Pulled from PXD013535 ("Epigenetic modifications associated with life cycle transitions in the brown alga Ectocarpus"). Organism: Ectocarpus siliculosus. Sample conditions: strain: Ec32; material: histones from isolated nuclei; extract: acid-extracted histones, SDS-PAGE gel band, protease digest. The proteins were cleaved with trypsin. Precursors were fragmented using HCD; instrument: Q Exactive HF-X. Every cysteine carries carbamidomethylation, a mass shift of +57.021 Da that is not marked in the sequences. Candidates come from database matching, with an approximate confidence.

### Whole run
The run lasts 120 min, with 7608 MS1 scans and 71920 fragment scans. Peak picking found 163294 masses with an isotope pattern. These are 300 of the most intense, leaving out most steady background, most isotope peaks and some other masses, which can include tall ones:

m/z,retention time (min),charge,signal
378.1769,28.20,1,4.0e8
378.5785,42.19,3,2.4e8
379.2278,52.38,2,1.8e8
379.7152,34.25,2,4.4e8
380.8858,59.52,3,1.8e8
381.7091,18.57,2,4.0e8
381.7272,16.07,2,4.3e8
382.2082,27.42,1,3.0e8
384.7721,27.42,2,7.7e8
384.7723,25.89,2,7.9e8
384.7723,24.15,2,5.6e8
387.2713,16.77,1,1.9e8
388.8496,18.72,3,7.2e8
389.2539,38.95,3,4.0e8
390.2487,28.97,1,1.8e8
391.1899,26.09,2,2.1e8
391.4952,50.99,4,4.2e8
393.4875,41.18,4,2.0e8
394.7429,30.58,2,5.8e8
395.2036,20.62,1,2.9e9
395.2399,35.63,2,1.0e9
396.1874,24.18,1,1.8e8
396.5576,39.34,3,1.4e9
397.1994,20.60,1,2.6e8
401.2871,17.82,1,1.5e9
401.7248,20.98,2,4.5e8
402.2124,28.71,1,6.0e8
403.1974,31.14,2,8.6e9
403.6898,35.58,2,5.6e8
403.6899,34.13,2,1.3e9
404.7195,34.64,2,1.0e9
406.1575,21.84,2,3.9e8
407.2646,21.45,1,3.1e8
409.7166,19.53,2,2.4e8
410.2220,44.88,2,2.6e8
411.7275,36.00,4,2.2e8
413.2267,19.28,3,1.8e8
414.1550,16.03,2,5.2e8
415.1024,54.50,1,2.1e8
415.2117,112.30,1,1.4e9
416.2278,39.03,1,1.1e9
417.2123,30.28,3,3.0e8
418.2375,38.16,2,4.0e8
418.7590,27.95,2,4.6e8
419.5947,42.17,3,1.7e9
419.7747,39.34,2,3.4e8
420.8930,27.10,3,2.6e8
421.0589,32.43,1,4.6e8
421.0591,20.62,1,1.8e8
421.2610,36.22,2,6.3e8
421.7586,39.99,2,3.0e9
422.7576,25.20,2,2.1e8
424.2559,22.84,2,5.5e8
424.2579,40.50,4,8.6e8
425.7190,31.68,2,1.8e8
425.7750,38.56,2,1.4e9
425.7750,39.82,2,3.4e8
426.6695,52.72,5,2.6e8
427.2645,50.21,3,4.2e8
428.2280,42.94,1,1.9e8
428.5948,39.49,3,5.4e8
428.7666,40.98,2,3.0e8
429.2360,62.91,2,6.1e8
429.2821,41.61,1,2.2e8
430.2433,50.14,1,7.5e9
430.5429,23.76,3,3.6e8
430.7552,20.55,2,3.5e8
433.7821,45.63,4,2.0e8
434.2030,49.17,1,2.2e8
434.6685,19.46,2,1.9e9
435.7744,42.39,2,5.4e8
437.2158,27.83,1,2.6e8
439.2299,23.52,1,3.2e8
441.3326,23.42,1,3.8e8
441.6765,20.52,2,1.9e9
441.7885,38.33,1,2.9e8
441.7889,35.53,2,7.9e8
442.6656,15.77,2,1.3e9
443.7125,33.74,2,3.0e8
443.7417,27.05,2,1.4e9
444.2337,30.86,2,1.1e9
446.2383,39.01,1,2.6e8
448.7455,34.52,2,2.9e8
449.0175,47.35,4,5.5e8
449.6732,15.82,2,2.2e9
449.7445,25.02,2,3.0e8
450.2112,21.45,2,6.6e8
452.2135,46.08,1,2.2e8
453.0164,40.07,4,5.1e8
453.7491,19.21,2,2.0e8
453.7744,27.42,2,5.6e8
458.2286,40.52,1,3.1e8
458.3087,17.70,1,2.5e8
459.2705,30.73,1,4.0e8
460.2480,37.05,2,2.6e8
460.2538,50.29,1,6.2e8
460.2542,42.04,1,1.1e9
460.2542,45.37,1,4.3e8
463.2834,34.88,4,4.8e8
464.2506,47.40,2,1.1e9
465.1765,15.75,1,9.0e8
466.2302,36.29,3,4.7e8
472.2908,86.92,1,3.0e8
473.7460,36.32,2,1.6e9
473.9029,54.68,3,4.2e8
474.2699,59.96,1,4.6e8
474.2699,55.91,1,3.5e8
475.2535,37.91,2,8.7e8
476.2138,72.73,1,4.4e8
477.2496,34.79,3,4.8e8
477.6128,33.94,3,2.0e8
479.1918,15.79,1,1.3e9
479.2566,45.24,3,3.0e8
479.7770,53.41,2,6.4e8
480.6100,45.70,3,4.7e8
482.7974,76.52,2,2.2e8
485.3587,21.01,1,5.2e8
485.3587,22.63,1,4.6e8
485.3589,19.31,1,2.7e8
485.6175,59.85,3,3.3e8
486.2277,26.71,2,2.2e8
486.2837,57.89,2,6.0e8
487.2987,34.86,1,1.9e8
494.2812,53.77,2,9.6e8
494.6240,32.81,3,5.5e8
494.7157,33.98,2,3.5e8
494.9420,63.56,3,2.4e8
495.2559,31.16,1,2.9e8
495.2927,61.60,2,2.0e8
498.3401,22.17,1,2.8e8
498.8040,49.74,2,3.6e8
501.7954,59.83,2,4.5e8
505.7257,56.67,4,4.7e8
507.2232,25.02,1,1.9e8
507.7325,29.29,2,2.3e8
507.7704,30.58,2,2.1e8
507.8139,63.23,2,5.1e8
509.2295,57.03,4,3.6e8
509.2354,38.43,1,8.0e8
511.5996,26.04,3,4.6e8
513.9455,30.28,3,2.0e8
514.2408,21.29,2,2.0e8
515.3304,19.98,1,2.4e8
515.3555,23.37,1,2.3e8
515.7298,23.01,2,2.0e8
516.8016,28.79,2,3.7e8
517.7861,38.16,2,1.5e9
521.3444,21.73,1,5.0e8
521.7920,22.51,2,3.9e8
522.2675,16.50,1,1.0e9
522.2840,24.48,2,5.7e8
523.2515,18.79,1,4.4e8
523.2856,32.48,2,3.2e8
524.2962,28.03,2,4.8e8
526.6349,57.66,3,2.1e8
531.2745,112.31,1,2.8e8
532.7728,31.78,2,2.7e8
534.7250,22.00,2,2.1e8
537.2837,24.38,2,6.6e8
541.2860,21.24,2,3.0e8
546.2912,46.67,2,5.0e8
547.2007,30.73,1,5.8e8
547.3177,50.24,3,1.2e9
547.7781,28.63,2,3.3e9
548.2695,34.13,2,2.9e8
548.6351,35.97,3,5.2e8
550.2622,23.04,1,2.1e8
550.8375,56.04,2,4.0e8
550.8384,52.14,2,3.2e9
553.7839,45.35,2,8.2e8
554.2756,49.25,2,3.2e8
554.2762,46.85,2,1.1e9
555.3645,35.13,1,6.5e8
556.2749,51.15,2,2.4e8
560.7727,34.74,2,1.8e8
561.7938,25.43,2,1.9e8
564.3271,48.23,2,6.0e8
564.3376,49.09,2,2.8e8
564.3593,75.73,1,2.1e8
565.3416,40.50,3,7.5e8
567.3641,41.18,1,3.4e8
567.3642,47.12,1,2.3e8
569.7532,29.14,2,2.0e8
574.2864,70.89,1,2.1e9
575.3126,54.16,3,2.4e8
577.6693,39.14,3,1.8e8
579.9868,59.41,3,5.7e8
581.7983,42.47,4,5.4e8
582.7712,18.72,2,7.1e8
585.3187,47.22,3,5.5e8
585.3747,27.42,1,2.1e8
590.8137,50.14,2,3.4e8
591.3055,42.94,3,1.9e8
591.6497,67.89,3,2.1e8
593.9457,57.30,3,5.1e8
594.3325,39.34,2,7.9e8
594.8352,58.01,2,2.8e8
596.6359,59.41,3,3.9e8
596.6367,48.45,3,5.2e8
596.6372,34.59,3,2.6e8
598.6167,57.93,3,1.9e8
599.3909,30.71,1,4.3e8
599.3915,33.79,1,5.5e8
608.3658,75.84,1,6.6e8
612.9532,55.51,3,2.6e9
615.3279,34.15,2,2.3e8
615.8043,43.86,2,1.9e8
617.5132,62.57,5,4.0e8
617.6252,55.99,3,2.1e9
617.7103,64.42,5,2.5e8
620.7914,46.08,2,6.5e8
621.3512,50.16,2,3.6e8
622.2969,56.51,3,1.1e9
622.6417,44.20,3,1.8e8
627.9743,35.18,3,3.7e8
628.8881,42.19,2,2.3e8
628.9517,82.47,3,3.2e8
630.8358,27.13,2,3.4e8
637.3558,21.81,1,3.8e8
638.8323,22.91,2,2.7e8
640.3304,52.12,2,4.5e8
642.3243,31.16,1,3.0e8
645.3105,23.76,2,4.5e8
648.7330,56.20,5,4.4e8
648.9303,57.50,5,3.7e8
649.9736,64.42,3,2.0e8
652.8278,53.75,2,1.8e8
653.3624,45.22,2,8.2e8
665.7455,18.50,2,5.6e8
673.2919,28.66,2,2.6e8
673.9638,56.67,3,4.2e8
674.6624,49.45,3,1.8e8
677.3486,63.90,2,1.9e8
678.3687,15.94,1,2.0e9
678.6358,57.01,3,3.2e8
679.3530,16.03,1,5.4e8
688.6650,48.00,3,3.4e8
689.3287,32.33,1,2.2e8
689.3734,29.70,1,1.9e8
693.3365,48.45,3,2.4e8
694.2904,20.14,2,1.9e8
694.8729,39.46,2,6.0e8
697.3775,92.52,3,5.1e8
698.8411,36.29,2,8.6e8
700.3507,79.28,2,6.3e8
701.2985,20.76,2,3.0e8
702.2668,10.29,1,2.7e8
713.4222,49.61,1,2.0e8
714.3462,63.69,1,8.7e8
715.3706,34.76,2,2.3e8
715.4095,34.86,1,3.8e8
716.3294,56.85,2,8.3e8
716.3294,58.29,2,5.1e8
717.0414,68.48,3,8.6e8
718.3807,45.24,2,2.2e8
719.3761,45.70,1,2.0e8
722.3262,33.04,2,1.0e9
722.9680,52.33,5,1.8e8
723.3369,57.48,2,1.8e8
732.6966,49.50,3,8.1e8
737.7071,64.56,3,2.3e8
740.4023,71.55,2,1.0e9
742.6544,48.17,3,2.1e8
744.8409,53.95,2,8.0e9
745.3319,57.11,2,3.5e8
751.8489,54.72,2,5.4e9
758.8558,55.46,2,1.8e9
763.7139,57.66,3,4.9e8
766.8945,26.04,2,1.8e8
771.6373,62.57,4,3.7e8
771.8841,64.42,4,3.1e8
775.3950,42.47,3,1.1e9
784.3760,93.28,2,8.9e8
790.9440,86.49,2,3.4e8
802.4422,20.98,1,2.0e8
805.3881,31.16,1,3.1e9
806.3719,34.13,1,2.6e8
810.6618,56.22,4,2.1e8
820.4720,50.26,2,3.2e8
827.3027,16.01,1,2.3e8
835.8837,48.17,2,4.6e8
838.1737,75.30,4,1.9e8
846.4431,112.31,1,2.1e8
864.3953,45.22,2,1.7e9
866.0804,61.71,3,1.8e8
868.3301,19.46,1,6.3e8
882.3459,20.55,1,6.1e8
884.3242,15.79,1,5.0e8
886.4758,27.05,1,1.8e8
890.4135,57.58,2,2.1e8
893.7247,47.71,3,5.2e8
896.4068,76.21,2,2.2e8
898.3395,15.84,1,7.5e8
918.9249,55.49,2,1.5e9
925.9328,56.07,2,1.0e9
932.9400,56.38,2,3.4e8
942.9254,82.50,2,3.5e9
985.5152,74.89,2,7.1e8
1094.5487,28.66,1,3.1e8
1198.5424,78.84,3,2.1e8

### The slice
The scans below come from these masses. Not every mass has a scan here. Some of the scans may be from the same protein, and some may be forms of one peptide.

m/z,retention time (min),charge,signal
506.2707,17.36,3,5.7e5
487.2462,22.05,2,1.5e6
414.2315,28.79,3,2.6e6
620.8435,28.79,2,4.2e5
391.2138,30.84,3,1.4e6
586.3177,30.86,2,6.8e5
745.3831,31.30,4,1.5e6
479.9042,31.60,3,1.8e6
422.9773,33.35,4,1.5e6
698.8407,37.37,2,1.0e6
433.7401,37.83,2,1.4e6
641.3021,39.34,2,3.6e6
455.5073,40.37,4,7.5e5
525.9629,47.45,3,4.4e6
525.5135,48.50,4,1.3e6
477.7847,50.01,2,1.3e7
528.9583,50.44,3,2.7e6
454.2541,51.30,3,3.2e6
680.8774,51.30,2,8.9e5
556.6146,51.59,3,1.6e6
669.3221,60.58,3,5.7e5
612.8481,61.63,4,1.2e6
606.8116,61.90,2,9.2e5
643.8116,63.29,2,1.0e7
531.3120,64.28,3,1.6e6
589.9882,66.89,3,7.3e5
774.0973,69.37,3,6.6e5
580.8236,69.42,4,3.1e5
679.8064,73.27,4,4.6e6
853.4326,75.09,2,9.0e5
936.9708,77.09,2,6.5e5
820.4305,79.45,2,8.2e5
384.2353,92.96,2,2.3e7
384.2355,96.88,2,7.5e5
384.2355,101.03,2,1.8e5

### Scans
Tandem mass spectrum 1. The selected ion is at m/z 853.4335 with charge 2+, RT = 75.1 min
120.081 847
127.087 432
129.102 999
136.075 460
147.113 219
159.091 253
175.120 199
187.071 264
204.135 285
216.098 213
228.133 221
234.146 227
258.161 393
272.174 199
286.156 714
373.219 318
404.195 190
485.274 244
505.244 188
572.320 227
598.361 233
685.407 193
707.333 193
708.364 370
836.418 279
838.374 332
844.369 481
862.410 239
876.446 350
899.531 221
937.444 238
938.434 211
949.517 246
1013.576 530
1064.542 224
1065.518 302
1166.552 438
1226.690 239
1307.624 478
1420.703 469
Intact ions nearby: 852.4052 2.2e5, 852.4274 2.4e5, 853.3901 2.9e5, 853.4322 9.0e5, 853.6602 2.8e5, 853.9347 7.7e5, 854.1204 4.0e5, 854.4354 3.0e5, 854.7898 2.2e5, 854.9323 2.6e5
First choice: AAINGLTQVMSAEWSK, 90%
From: Short-chain dehydrogenase (Esi_0089_0063, D7G8H3)
Annotated peaks:
y1 147.113
y2 234.146
y6 707.333
y7 838.374
y8 937.444
y9 1065.518
y10 1166.552
y1-H2O 129.102
imm W 159.091
Probable second peptide in the scan: DAVKALYDIESQNVNTLIRPDGK, 3+, precursor 853.79. Ions: b2 187.071, y2 204.135, b5 485.274, b8 876.446, y8 899.531, y9 1013.576, y11 1226.690

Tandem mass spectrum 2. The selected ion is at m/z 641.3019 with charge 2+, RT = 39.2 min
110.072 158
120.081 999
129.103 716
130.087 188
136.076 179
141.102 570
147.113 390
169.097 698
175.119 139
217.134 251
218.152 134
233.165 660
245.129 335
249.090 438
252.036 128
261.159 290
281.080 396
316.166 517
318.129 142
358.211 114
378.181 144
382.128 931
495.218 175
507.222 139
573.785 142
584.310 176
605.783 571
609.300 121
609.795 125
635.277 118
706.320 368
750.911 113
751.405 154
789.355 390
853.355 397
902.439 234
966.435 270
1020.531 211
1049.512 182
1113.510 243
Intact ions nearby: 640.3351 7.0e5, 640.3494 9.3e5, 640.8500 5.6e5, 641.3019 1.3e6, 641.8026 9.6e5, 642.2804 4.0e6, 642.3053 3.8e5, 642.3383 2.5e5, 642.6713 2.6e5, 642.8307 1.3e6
First choice: APFIM[Oxidation]AQECAK, 99%
From: Short-chain dehydrogenase (Esi_0089_0063, D7G8H3)
Annotated peaks:
y1 147.113
y2 218.152
y3 378.181
y4 507.222
y5 635.277
y6 706.320
y7 853.355
y8 966.435
y9 1113.510
y10 2+ 605.783
b2 169.097
b3 316.166
y1-H2O 129.103
y1-NH3 130.087
y7-CH4SO 789.355
y8-CH4SO 902.439
y9-CH4SO 1049.512
y10-CH4SO 2+ 573.785
a2 141.102
precursor-CH4SO 2+ 609.300
internal-PF-CO 217.134
internal-FI-CO 233.165
internal-PF 245.129
internal-FI 261.159
internal-PFI 358.211
imm F 120.081

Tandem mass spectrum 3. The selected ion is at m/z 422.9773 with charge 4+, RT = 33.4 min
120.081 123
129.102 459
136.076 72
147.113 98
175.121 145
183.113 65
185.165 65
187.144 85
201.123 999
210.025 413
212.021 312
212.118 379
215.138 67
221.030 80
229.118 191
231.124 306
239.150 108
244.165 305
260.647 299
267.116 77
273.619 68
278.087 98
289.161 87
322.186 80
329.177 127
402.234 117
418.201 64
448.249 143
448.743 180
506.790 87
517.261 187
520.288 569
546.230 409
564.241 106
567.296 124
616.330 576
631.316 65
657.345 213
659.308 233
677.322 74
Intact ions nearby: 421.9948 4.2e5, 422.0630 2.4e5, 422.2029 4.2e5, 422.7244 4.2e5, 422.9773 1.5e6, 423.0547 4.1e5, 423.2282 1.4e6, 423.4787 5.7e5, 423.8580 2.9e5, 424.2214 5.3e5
First choice: EYRDLVQKHPTFR, 99%
From: Uroporphyrinogen decarboxylase (UROD2, D8LH56)
Annotated peaks:
y1 175.121
y2 322.186
y3 2+ 212.118
y4 520.288
y4 2+ 260.647
y5 657.345
y5 2+ 329.177
y8 2+ 506.790
b4 564.241
b5 677.322
y7-H2O 2+ 448.249
y7-NH3 2+ 448.743
b4-H2O 546.230
b4-H2O 2+ 273.619
b5-H2O 659.308
internal-DL-CO 201.123
internal-DL 229.118
imm F 120.081
imm Y 136.076

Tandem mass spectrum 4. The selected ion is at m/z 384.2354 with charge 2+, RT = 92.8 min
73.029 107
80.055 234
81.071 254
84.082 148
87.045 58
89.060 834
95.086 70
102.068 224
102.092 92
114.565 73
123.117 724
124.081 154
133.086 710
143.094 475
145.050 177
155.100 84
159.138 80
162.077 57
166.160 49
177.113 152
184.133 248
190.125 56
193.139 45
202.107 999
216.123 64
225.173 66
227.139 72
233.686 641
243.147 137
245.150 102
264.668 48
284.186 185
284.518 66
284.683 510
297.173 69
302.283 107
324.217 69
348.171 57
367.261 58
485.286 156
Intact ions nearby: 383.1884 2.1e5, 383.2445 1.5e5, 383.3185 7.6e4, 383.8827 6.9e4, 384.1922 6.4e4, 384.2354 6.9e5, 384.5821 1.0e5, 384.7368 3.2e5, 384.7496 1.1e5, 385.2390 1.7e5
First choice: unidentified

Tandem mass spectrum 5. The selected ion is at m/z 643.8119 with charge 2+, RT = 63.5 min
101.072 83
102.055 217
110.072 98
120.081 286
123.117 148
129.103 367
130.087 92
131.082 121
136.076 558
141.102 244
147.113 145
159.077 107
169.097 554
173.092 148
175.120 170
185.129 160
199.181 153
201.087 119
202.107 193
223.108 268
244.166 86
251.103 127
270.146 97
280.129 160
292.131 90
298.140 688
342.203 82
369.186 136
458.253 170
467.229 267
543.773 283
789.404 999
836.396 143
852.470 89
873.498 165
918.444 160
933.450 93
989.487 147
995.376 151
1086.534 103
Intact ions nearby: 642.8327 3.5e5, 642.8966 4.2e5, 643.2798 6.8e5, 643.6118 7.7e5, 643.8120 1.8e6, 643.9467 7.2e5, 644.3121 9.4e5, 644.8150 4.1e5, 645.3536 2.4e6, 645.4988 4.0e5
First choice: EAPAEPSFPWR, 99%
From: Short-chain dehydrogenase (Esi_0089_0063, D7G8H3)
Annotated peaks:
y1 175.120
y3 458.253
y6 789.404
y7 918.444
y8 989.487
y9 1086.534
y9 2+ 543.773
b2 201.087
b3 298.140
b3-H2O 280.129
a1 102.055
a2 173.092
a3 270.146
internal-AP-CO 141.102
internal-AP 169.097
imm F 120.081

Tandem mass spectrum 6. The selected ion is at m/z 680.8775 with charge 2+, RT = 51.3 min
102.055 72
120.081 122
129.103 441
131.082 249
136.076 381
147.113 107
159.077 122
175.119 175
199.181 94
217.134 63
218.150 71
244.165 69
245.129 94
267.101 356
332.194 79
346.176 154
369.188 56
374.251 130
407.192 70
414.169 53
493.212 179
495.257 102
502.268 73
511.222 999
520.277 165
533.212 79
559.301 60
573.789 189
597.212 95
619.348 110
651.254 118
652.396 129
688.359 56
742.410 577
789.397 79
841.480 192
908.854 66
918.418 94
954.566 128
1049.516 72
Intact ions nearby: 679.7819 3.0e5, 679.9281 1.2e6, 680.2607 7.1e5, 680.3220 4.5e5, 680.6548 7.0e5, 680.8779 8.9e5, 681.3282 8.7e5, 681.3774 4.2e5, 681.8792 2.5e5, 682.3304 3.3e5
First choice: YDKLVPVLEER, 90%
From: Short-chain dehydrogenase (Esi_0089_0063, D7G8H3)
Annotated peaks:
y1 175.119
y6 742.410
y7 841.480
y8 954.566
b3 407.192
b4 520.277
b5 619.348
b4-H2O 502.268
imm E 102.055
imm Y 136.076

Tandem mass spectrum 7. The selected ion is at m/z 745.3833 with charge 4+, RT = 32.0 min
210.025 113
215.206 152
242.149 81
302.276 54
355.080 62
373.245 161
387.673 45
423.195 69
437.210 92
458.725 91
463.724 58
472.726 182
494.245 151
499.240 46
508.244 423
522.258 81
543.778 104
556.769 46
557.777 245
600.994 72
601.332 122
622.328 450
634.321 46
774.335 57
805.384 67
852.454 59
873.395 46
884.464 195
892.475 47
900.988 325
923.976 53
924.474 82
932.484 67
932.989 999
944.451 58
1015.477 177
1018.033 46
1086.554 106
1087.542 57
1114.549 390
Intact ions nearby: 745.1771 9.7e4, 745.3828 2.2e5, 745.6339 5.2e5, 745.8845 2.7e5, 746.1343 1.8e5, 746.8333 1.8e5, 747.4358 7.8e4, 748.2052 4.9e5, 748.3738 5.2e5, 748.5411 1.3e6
First choice: not identified

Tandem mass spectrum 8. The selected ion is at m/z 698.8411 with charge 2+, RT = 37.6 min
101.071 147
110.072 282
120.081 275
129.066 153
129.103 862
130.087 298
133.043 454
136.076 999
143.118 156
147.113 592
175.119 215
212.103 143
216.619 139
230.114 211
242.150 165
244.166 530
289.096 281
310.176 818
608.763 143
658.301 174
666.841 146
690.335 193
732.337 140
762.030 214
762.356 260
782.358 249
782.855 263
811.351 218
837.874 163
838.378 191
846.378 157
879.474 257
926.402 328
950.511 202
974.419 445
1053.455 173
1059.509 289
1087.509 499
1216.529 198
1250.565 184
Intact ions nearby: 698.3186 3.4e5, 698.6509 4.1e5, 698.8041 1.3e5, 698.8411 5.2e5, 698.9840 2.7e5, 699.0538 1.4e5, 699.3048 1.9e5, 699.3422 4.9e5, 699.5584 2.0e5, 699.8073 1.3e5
First choice: RTESYSSYIYK, 85%
From: Histone H2B (Esi_0037_0094, D7FWI8)
Annotated peaks:
y1 147.113
y2 310.176
b7 811.351
b8 974.419
b9 1087.509
b10 1250.565
y1-H2O 129.103
y1-NH3 130.087
a9 1059.509
precursor-NH3 2+ 690.335
imm Y 136.076

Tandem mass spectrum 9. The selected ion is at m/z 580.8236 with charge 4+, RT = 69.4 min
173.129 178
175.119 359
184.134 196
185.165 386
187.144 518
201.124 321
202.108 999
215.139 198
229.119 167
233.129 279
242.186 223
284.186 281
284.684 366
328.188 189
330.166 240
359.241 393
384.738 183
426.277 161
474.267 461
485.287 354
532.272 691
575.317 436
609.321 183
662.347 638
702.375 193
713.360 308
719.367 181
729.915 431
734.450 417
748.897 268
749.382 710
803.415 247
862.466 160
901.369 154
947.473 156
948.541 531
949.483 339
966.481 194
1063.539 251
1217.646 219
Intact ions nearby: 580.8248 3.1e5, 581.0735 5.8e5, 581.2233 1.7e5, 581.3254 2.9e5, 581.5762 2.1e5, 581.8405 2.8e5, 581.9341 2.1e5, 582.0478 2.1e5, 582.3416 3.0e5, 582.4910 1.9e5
First choice: KLPVDKTTFISIDLSSTDAIR, 90%
From: Short-chain dehydrogenase (Esi_0089_0063, D7G8H3)
Annotated peaks:
y1 175.119
y3 359.241
y4 474.267
y5 575.317
y6 662.347
y7 749.382
y8 862.466
b2 242.186
b13 2+ 729.915

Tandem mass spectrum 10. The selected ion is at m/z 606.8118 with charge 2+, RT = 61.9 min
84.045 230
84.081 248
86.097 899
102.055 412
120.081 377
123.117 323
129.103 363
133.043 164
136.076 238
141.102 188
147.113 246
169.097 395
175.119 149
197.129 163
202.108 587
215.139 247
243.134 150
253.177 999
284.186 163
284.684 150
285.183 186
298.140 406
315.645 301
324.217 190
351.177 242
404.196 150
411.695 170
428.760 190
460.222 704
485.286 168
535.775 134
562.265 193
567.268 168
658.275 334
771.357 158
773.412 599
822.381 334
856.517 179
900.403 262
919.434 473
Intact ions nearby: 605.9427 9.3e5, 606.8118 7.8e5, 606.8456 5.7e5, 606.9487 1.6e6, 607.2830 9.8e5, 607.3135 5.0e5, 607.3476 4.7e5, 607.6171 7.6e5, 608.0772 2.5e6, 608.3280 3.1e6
First choice: AAPAEPAFPWR, 90%
From: a variant or close relative of Short-chain dehydrogenase (Esi_0089_0063, D7G8H3)
Annotated peaks:
y1 175.119
y6 773.412
y9 2+ 535.775
imm E-H2O 84.045
imm E 102.055
imm F 120.081

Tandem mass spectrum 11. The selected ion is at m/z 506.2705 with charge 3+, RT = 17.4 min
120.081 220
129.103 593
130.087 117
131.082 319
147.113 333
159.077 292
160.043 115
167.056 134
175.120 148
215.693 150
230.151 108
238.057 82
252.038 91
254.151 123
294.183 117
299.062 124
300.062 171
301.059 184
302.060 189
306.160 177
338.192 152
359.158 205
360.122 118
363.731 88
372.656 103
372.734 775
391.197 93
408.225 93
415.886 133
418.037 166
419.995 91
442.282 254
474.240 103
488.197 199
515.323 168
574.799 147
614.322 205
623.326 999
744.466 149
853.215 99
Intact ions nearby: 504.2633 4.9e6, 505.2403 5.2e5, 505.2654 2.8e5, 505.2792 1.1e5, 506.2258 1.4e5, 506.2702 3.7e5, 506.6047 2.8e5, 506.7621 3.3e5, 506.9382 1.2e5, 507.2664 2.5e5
First choice: ASIPTKEDDRKEK, 90%
From: Uncharacterized protein (Esi_0000_0296, D8LB77)
Annotated peaks:
y1 147.113
y5 2+ 338.192
y9 2+ 574.799
y10 2+ 623.326
y10 3+ 415.886
b2 159.077
y1-H2O 129.103
y1-NH3 130.087
y10-H2O 2+ 614.322
b3-H2O 254.151
a2 131.082
internal-KEDD 488.197

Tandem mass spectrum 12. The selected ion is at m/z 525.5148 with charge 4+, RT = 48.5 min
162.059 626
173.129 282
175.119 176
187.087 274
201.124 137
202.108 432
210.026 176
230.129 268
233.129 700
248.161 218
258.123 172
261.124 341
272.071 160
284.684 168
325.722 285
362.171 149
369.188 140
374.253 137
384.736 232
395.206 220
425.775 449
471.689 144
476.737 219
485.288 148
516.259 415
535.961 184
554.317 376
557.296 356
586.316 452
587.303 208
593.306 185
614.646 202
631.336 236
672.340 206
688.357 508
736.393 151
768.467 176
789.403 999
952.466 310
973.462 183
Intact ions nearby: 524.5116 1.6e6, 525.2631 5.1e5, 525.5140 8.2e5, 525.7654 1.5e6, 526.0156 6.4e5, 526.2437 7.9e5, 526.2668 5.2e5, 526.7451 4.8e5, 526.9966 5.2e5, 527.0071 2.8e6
First choice: AWGDPTKGDPM[Oxidation]IDRTPLGR, 90%
From: Short-chain dehydrogenase (Esi_0089_0063, D7G8H3)
Annotated peaks:
y1 175.119
y10 2+ 586.316
y12 2+ 672.340
y13 2+ 736.393
y15 3+ 557.296
y17 3+ 614.646
b2 258.123
y10-CH4SO 2+ 554.317
a2 230.129

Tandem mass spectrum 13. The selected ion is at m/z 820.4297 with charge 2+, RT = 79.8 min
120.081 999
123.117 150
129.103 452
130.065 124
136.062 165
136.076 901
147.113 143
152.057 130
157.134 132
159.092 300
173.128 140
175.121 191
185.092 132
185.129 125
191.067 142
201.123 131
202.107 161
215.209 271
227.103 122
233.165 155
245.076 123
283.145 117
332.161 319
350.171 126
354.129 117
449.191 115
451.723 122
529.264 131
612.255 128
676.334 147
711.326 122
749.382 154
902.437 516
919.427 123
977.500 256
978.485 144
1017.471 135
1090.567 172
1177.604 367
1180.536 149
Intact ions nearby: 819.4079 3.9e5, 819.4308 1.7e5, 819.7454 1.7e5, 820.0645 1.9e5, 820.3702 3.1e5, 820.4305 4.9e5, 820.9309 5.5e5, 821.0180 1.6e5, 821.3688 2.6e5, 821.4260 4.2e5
First choice: TTFISIDLSSTDAIR, 90%
From: Short-chain dehydrogenase (Esi_0089_0063, D7G8H3)
Annotated peaks:
y1 175.121
y7 749.382
y9 977.500
y10 1090.567
y11 1177.604
b3 350.171
b2-H2O 185.092
b3-H2O 332.161
imm F 120.081

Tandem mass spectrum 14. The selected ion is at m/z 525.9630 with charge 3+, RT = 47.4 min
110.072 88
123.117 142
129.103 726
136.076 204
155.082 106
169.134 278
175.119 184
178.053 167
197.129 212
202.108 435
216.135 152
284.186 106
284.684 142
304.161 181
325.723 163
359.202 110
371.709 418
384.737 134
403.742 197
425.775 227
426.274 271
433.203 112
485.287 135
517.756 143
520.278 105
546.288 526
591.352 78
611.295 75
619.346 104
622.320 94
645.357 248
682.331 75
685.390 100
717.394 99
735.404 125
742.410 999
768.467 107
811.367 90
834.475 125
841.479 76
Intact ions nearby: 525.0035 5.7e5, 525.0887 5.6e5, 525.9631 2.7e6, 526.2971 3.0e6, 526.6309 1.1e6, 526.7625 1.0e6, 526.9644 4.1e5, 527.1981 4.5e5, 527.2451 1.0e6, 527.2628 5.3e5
Against scan 6, this peptide measures about 215.13 Da heavier. Shared peaks include that scan's y1, y6 and y7. Shifted by that mass: scan 6's b3 to 622.320 (b5 here), b4 to 735.404 (b6 here), b5 to 834.475 (b7 here).
First choice: SKYDKLVPVLEER, 99%
From: Short-chain dehydrogenase (Esi_0089_0063, D7G8H3)
Annotated peaks:
y1 175.119
y2 304.161
y3 433.203
y4 546.288
y5 645.357
y6 742.410
y6 2+ 371.709
y7 841.479
b2 216.135
b5 622.320
b6 735.404
b7 834.475
b6-H2O 717.394
b6-H2O 2+ 359.202
internal-VP-CO 169.134
internal-VP 197.129
internal-YDKL 520.278
imm Y 136.076

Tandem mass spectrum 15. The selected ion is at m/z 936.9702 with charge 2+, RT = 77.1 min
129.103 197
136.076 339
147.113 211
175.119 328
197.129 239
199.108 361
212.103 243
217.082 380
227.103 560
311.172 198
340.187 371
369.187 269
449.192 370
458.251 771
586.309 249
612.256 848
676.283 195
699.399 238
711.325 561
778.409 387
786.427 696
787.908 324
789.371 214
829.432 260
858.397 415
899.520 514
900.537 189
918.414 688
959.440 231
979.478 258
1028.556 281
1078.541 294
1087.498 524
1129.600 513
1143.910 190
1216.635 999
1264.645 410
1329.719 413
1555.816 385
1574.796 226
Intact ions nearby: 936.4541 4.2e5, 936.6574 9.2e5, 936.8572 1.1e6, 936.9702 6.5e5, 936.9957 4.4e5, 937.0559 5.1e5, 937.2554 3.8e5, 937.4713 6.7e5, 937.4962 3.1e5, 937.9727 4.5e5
First choice: SETPELSTEISLQPWR, 99%
From: Uroporphyrinogen decarboxylase (UROD2, D8LH56)
Annotated peaks:
y1 175.119
y3 458.251
y4 586.309
y5 699.399
y6 786.427
y7 899.520
y8 1028.556
y9 1129.600
y10 1216.635
y11 1329.719
y13 1555.816
y13 2+ 778.409
b2 217.082
internal-TP 199.108
internal-PE 227.103
internal-PEL 340.187

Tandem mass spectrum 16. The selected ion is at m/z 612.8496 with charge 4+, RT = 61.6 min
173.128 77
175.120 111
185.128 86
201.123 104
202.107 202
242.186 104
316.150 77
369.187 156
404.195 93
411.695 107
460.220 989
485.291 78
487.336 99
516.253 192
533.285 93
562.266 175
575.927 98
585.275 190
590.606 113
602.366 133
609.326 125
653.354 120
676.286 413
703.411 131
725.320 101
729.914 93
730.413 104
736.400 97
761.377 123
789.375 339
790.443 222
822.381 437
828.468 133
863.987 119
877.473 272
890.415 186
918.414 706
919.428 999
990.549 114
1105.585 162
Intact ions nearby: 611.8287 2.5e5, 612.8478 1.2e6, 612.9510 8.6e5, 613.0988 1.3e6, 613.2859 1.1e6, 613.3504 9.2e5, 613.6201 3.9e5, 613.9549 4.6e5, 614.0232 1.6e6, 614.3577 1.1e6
Compared with scan 9, the neutral mass is about 128.10 Da heavier. Recurring here: scan 9's b2 and b13 2+. Moved by the same mass: scan 9's y3 to 487.336 (y4 here), y4 to 602.366 (y5 here), y5 to 703.411 (y6 here), y6 to 790.443 (y7 here), y7 to 877.473 (y8 here).
First choice: KLPVDKTTFISIDLSSTDAIRK, 90%
From: Short-chain dehydrogenase (Esi_0089_0063, D7G8H3)
Annotated peaks:
y4 487.336
y5 602.366
y6 703.411
y7 790.443
y8 877.473
y9 990.549
y10 1105.585
y12 2+ 653.354
y20 3+ 736.400
b2 242.186
b13 2+ 729.914
b13 2+ isotope 730.413

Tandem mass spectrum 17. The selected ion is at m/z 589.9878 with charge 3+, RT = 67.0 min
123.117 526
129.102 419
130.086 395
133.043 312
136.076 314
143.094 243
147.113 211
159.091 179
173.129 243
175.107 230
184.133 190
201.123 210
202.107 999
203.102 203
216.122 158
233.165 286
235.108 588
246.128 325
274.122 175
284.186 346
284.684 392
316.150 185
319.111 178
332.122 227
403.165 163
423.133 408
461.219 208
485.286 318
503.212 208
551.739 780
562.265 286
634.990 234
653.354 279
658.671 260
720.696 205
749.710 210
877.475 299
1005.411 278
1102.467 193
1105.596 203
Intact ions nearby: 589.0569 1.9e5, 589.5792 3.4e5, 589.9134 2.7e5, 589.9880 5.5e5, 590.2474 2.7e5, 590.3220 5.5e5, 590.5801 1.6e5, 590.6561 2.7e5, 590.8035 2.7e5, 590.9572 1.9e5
Against scan 16, this peptide measures about 680.43 Da lighter. Shared peaks include that scan's y8, y10 and y12 2+.
First choice: TTFISIDLSSTDAIRK, 90%
From: Short-chain dehydrogenase (Esi_0089_0063, D7G8H3)
Annotated peaks:
y1 147.113
y8 877.475
y10 1105.596
y12 2+ 653.354
b2 203.102
y1-H2O 129.102
y1-NH3 130.086
a2 175.107

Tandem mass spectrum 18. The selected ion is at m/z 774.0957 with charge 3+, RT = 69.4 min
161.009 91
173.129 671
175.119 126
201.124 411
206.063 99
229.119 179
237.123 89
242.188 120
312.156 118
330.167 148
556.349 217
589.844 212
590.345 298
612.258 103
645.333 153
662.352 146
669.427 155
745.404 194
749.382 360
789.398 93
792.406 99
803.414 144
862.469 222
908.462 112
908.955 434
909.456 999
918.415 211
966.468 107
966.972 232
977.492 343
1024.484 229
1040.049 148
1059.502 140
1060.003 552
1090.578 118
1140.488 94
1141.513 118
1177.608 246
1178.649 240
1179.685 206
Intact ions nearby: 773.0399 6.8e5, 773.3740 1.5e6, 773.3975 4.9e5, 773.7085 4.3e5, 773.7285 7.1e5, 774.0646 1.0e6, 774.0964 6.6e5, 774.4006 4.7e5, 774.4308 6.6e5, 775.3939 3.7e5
Same neutral mass as scan 9, in a different charge state and at about the same time. Shared peaks include scan 9's b2, y1, y6, y7 and y8.
First choice: KLPVDKTTFISIDLSSTDAIR, 90%
From: Short-chain dehydrogenase (Esi_0089_0063, D7G8H3)
Annotated peaks:
y1 175.119
y6 662.352
y7 749.382
y8 862.469
y9 977.492
y10 1090.578
y11 1177.608
y19 2+ 1040.049
b2 242.188
internal-PVD 312.156

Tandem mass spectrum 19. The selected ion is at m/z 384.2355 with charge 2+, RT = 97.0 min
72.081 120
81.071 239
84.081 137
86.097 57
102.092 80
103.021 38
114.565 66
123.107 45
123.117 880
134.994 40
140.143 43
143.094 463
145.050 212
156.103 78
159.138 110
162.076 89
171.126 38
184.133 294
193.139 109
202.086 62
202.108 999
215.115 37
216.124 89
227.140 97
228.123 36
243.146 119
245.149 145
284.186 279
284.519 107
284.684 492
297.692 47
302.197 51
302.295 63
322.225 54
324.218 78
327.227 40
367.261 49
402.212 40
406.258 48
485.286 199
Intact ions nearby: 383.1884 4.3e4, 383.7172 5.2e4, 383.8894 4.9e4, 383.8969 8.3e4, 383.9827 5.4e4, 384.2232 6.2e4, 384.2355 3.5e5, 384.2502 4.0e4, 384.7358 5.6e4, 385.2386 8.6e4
First choice: no peptide assigned

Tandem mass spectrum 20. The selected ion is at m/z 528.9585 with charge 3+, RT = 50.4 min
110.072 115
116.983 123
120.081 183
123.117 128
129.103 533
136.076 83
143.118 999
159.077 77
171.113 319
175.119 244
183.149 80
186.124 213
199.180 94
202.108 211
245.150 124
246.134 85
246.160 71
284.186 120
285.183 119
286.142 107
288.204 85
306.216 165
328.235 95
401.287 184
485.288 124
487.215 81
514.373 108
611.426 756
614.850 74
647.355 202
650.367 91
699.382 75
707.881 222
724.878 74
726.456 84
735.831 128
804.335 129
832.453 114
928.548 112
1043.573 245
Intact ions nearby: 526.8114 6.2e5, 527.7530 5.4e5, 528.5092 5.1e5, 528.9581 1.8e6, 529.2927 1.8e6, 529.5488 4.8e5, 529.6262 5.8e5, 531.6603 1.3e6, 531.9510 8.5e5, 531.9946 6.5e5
First choice: AVDAGKDTTDPLLLR, 99%
From: Uroporphyrinogen decarboxylase (UROD2, D8LH56)
Annotated peaks:
y1 175.119
y2 288.204
y3 401.287
y4 514.373
y5 611.426
y5 2+ 306.216
y6 726.456
y8 928.548
y9 1043.573
y11 2+ 614.850
y12 2+ 650.367
y13 2+ 707.881
b2 171.113
b3 286.142
a2 143.118
internal-GK 186.124

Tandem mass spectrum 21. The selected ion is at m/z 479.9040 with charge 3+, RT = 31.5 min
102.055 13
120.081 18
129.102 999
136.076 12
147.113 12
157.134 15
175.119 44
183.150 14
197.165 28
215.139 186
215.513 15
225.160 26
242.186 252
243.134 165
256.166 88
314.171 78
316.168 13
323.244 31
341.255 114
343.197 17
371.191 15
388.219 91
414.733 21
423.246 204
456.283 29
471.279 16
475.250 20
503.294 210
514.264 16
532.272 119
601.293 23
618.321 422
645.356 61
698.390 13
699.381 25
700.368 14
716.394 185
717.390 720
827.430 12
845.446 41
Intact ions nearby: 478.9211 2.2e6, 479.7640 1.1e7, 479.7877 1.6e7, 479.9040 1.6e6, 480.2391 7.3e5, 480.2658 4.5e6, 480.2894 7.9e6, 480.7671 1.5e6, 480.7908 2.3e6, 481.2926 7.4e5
First choice: APFIM[Oxidation]AQECAKR, 50% or YQHYEALAEQGK at M+1, 25%
Another sequence also explains some of the peaks.
From: Short-chain dehydrogenase (Esi_0089_0063, D7G8H3), if the peptide is right
Annotated peaks for the leading candidate:
y1 175.119
b3 316.168
imm E 102.055
imm F 120.081
Probable second peptide in the scan: LEALGSPSGK, 2+, precursor 479.76. Ions: y1 147.113, b2 243.134, b3 314.171, y4 388.219, y5 475.250, y6 532.272, y7 645.356, y8 716.394

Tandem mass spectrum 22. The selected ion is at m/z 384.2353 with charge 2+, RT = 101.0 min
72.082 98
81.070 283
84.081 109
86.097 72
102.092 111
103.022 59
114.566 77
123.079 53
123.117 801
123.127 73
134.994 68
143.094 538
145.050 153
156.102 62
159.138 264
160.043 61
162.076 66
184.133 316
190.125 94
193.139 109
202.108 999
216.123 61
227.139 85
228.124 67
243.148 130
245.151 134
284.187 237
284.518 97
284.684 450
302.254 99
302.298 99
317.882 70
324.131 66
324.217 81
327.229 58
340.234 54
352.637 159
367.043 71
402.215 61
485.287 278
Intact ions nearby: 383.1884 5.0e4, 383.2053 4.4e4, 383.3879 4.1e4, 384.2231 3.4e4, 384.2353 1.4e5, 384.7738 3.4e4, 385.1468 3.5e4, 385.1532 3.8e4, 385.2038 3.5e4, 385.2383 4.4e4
First choice: no peptide assigned

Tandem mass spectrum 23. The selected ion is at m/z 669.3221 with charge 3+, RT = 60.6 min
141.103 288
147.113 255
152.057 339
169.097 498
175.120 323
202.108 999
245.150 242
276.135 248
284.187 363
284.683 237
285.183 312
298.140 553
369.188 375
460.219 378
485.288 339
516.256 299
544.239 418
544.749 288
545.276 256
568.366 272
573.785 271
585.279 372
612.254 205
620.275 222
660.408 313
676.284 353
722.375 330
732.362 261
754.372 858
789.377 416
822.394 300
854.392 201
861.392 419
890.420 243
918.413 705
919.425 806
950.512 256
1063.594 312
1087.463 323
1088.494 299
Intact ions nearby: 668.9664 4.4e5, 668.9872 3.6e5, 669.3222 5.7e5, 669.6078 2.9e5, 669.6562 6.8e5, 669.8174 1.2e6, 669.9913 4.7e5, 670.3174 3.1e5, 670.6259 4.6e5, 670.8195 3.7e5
First choice: none found

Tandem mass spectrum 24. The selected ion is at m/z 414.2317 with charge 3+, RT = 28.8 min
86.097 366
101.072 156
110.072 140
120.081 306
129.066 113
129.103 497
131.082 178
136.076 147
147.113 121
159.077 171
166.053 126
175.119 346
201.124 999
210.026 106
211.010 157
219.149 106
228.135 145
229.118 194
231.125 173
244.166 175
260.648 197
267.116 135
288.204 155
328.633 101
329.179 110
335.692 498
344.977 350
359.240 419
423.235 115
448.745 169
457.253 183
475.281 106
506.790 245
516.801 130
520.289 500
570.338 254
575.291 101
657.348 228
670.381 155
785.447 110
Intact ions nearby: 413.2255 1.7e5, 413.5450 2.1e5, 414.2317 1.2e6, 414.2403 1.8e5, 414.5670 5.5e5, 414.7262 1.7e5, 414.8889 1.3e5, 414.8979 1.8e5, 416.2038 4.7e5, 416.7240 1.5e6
Against scan 3, the neutral mass is about 448.21 Da lighter. Recurring here: that scan's y1, y4, y4 2+, y5, y5 2+ and y8 2+. Shifted by that mass: scan 3's b5 to 229.118 (b2 here).
First choice: DLVQKHPTFR, 99%
From: Uroporphyrinogen decarboxylase (UROD2, D8LH56)
Annotated peaks:
y1 175.119
y3 423.235
y4 520.289
y4 2+ 260.648
y5 657.348
y5 2+ 329.179
y6 785.447
y7 2+ 457.253
y8 2+ 506.790
b2 229.118
y7-NH3 2+ 448.745
a2 201.124
internal-VQ 228.135
imm L/I 86.097
imm Q 101.072
imm H 110.072
imm F 120.081

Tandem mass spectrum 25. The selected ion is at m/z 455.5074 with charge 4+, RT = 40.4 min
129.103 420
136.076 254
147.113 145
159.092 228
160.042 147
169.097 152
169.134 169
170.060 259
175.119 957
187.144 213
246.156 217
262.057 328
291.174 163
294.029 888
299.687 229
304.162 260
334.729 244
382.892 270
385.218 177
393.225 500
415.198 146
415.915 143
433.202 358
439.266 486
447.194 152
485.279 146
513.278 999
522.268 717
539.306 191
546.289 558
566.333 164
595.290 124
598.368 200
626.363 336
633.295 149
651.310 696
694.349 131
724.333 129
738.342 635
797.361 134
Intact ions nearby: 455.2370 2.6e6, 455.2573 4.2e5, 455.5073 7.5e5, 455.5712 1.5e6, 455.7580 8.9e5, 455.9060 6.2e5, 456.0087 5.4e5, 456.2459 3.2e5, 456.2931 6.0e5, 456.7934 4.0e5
Against scan 14, this peptide measures about 243.13 Da heavier. Recurring here: scan 14's y1, y2, y3 and y4.
First choice: SRSKYDKLVPVLEER, 90%
From: Short-chain dehydrogenase (Esi_0089_0063, D7G8H3)
Annotated peaks:
y1 175.119
y2 304.162
y3 433.202
y4 546.289
b9 2+ 539.306
y3-H2O 415.198
imm Y 136.076

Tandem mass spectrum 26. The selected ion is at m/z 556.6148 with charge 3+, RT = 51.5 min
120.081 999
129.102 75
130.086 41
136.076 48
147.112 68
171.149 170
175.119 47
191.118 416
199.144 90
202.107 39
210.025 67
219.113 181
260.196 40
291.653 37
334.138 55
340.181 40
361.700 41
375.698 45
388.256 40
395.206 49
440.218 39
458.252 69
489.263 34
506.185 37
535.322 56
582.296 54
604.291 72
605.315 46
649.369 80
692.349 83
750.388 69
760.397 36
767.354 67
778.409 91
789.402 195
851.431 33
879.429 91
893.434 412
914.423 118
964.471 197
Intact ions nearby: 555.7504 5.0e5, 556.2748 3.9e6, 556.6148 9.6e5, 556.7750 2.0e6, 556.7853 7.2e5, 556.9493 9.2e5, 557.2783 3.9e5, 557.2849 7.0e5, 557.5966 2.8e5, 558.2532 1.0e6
Compared with scan 5, this peptide measures about 381.21 Da heavier. Recurring here: that scan's y1, y3 and y6. Shifted by that mass: that scan's b2 to 582.296 (b6 here).
First choice: PAGREAPAEPSFPWR, 99%
From: Short-chain dehydrogenase (Esi_0089_0063, D7G8H3)
Annotated peaks:
y1 175.119
y3 458.252
y4 605.315
y5 692.349
y6 789.402
y6 2+ 395.206
b6 582.296
b6 2+ 291.653
b7 2+ 340.181
b8 750.388
b8 2+ 375.698
b9 879.429
b9 2+ 440.218
a9 851.431
imm F 120.081
Probable second peptide in the scan: FADENFQLK, 2+, precursor 556.27. Ions: y1 147.112, b2 219.113, y2 260.196, b3 334.138, y3 388.256, y4 535.322, y5 649.369, y6 778.409, y7 893.434, y8 964.471

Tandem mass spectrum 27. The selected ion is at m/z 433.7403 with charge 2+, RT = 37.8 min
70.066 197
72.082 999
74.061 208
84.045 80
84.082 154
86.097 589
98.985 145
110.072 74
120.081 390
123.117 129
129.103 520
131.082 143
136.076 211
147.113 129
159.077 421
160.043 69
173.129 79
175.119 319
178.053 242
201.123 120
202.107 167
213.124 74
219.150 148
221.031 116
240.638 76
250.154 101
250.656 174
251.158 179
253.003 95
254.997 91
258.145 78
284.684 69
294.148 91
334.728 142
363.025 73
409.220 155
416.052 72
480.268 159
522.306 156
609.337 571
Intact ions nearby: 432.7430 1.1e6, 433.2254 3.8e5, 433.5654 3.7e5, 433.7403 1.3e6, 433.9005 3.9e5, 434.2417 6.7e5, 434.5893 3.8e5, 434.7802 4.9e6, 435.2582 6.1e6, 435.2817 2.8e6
First choice: TGVSLAYR, 99%
From: Uncharacterized protein (Esi_0000_0296, D8LB77)
Annotated peaks:
y1 175.119
y3 409.220
y4 522.306
y5 609.337
b2 159.077
b3 258.145
a1 74.061
a2 131.082
internal-SL-CO 173.129
internal-SL 201.123
imm V 72.082
imm L/I 86.097
imm Y 136.076

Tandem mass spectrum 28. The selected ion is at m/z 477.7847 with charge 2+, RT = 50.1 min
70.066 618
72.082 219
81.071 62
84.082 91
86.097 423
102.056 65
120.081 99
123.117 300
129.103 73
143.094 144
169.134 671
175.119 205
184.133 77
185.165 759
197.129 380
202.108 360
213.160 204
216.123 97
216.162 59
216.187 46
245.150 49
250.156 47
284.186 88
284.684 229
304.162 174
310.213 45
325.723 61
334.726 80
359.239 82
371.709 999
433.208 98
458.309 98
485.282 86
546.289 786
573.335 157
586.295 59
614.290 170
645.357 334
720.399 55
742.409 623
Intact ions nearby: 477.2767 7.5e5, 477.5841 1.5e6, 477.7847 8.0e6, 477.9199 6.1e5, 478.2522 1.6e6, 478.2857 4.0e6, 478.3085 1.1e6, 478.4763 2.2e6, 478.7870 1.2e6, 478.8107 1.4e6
Relative to scan 6, the neutral mass is about 406.19 Da lighter. The peaks in common include scan 6's y1 and y6. Moved by the same mass: that scan's b5 to 213.160 (b2 here).
First choice: LVPVLEER, 90%
From: Short-chain dehydrogenase (Esi_0089_0063, D7G8H3)
Annotated peaks:
y1 175.119
y2 304.162
y3 433.208
y4 546.289
y5 645.357
y6 742.409
y6 2+ 371.709
b2 213.160
b3 310.213
a2 185.165
internal-VP-CO 169.134
internal-VP 197.129
imm P 70.066
imm V 72.082
imm L/I 86.097
imm E 102.056
Probable second peptide in the scan: VRDNEPFDVALR, 3+, precursor 477.58. Ions: y3 359.239, y4 458.309, y5 573.335, b5 614.290

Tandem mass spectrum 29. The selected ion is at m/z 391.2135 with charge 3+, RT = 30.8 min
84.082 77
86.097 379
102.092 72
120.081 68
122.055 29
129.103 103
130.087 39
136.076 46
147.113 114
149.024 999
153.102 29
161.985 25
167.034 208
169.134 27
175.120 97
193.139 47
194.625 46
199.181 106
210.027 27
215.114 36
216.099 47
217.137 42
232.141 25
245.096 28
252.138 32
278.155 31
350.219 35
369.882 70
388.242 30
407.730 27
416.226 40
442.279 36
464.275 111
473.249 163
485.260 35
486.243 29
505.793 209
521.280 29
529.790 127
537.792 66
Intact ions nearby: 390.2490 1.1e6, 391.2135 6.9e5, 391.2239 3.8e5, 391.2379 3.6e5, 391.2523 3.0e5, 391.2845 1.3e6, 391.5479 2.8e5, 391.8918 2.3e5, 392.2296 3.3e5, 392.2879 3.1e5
First choice: PM[Oxidation]IDRTPLGR, 99%
From: Short-chain dehydrogenase (Esi_0089_0063, D7G8H3)
Annotated peaks:
y1 175.120
y2 232.141
y4 442.279
y6 2+ 350.219
y7 2+ 407.730
y8 2+ 464.275
y9 2+ 537.792
b2 245.096
y2-NH3 215.114
y9-CH4SO 2+ 505.793
precursor-CH4SO 3+ 369.882
imm L/I 86.097

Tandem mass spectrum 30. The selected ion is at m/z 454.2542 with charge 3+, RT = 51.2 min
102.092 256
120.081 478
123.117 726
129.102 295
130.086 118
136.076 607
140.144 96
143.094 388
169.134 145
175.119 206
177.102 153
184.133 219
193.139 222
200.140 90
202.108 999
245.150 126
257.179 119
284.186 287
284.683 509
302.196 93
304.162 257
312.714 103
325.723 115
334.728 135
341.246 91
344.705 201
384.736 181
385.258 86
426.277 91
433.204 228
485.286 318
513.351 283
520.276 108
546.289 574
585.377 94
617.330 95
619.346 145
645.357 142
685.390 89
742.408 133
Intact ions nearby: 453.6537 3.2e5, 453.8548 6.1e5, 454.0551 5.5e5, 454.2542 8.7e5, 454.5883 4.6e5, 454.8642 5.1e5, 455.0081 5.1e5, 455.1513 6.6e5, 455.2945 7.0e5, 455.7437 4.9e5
Same neutral mass as scan 6, in a different charge state and at about the same time. Shared peaks include that scan's b4, b5, y1 and y6.
First choice: YDKLVPVLEER, 99%
From: Short-chain dehydrogenase (Esi_0089_0063, D7G8H3)
Annotated peaks:
y1 175.119
y2 304.162
y3 433.204
y4 546.289
y5 645.357
y6 742.408
b4 520.276
b5 619.346
imm Y 136.076

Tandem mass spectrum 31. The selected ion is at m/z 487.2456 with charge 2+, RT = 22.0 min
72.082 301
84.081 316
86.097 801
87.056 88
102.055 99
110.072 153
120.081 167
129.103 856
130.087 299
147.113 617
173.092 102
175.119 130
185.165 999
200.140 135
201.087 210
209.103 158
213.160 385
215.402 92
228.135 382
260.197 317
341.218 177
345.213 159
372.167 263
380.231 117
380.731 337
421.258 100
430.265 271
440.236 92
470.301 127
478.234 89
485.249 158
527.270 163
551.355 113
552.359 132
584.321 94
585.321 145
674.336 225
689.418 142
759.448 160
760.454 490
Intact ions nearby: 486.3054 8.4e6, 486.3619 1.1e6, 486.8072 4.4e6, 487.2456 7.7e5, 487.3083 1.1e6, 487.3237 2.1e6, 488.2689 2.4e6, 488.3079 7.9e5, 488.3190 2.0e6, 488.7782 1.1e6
First choice: EAVFSHGAR, 99%
From: Uncharacterized protein (Esi_0000_0296, D8LB77)
Annotated peaks:
y1 175.119
y4 440.236
y5 527.270
y6 674.336
b2 201.087
a1 102.055
a2 173.092
imm V 72.082
imm H 110.072
imm F 120.081
Probable second peptide in the scan: LVAHYLKK, 2+, precursor 486.31. Ions: y1 147.113, b2 213.160, b4 421.258, y4 551.355, b5 584.321, y6 759.448

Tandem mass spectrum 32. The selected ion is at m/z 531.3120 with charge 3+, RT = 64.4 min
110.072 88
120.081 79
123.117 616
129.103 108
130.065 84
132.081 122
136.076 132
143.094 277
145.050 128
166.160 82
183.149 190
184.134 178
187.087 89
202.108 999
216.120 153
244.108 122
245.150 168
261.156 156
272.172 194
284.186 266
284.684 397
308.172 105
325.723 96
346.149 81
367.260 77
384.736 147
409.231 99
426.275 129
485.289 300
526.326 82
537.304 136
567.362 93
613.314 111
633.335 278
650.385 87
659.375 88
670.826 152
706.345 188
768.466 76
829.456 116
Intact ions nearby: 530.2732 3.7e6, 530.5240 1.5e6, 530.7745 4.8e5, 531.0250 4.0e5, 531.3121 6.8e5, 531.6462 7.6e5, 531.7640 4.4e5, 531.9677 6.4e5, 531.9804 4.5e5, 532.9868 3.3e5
First choice: AVHPEVPVIIYINK, 90%
From: Uroporphyrinogen decarboxylase (UROD2, D8LH56)
Annotated peaks:
y2 261.156
y4 537.304
y5 650.385
b3 308.172
b6 633.335
b8 829.456
y1-H2O 129.103
imm H 110.072
imm Y 136.076

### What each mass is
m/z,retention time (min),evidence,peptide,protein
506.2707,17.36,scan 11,ASIPTKEDDRKEK,Uncharacterized protein (D8LB77)
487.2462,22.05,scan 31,EAVFSHGAR,Uncharacterized protein (D8LB77)
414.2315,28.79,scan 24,DLVQKHPTFR,UROD2
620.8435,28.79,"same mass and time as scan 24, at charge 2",DLVQKHPTFR,UROD2
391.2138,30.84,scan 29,PM[Oxidation]IDRTPLGR,Short-chain dehydrogenase (D7G8H3)
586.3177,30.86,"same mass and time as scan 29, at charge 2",PM[Oxidation]IDRTPLGR,Short-chain dehydrogenase (D7G8H3)
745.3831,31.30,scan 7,unknown,-
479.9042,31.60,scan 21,APFIM[Oxidation]AQECAKR (only a guess),"Short-chain dehydrogenase (D7G8H3), if the peptide is right"
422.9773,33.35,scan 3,EYRDLVQKHPTFR,UROD2
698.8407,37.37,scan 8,RTESYSSYIYK,Histone H2B (D7FWI8)
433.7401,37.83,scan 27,TGVSLAYR,Uncharacterized protein (D8LB77)
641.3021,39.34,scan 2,APFIM[Oxidation]AQECAK,Short-chain dehydrogenase (D7G8H3)
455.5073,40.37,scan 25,SRSKYDKLVPVLEER,Short-chain dehydrogenase (D7G8H3)
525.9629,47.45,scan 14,SKYDKLVPVLEER,Short-chain dehydrogenase (D7G8H3)
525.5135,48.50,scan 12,AWGDPTKGDPM[Oxidation]IDRTPLGR,Short-chain dehydrogenase (D7G8H3)
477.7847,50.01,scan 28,LVPVLEER,Short-chain dehydrogenase (D7G8H3)
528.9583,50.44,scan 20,AVDAGKDTTDPLLLR,UROD2
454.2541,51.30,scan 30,YDKLVPVLEER,Short-chain dehydrogenase (D7G8H3)
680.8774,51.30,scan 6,YDKLVPVLEER,Short-chain dehydrogenase (D7G8H3)
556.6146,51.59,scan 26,PAGREAPAEPSFPWR,Short-chain dehydrogenase (D7G8H3)
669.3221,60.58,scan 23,unknown,-
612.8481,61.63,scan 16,KLPVDKTTFISIDLSSTDAIRK,Short-chain dehydrogenase (D7G8H3)
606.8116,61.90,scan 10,AAPAEPAFPWR,a variant or close relative of Short-chain dehydrogenase (D7G8H3)
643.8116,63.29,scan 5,EAPAEPSFPWR,Short-chain dehydrogenase (D7G8H3)
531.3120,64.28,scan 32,AVHPEVPVIIYINK,UROD2
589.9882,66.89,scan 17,TTFISIDLSSTDAIRK,Short-chain dehydrogenase (D7G8H3)
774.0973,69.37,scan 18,KLPVDKTTFISIDLSSTDAIR,Short-chain dehydrogenase (D7G8H3)
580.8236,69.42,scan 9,KLPVDKTTFISIDLSSTDAIR,Short-chain dehydrogenase (D7G8H3)
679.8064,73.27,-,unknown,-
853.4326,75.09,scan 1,AAINGLTQVMSAEWSK,Short-chain dehydrogenase (D7G8H3)
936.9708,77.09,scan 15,SETPELSTEISLQPWR,UROD2
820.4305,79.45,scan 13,TTFISIDLSSTDAIR,Short-chain dehydrogenase (D7G8H3)
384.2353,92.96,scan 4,unknown,-
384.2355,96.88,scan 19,unknown,-
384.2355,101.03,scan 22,unknown,-

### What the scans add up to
- Scans 1, 2, 5, 6, 9, 10, 12, 13, 14, 16, 17, 18, 25, 26, 28, 29 and 30: 15 peptides of Short-chain dehydrogenase (Esi_0089_0063, D7G8H3) or of its close relatives. Scan 21 may belong here too.
- Scans 3, 15, 20, 24 and 32: 5 peptides of Uroporphyrinogen decarboxylase (UROD2, D8LH56). These scans cover residues 73-87, 111-123, 126-141 and 311-324 of its 422 residues.
- Scans 11, 27 and 31: 3 peptides of Uncharacterized protein (Esi_0000_0296, D8LB77). These scans cover residues 1612-1620 and 1657-1677 of its 3082 residues.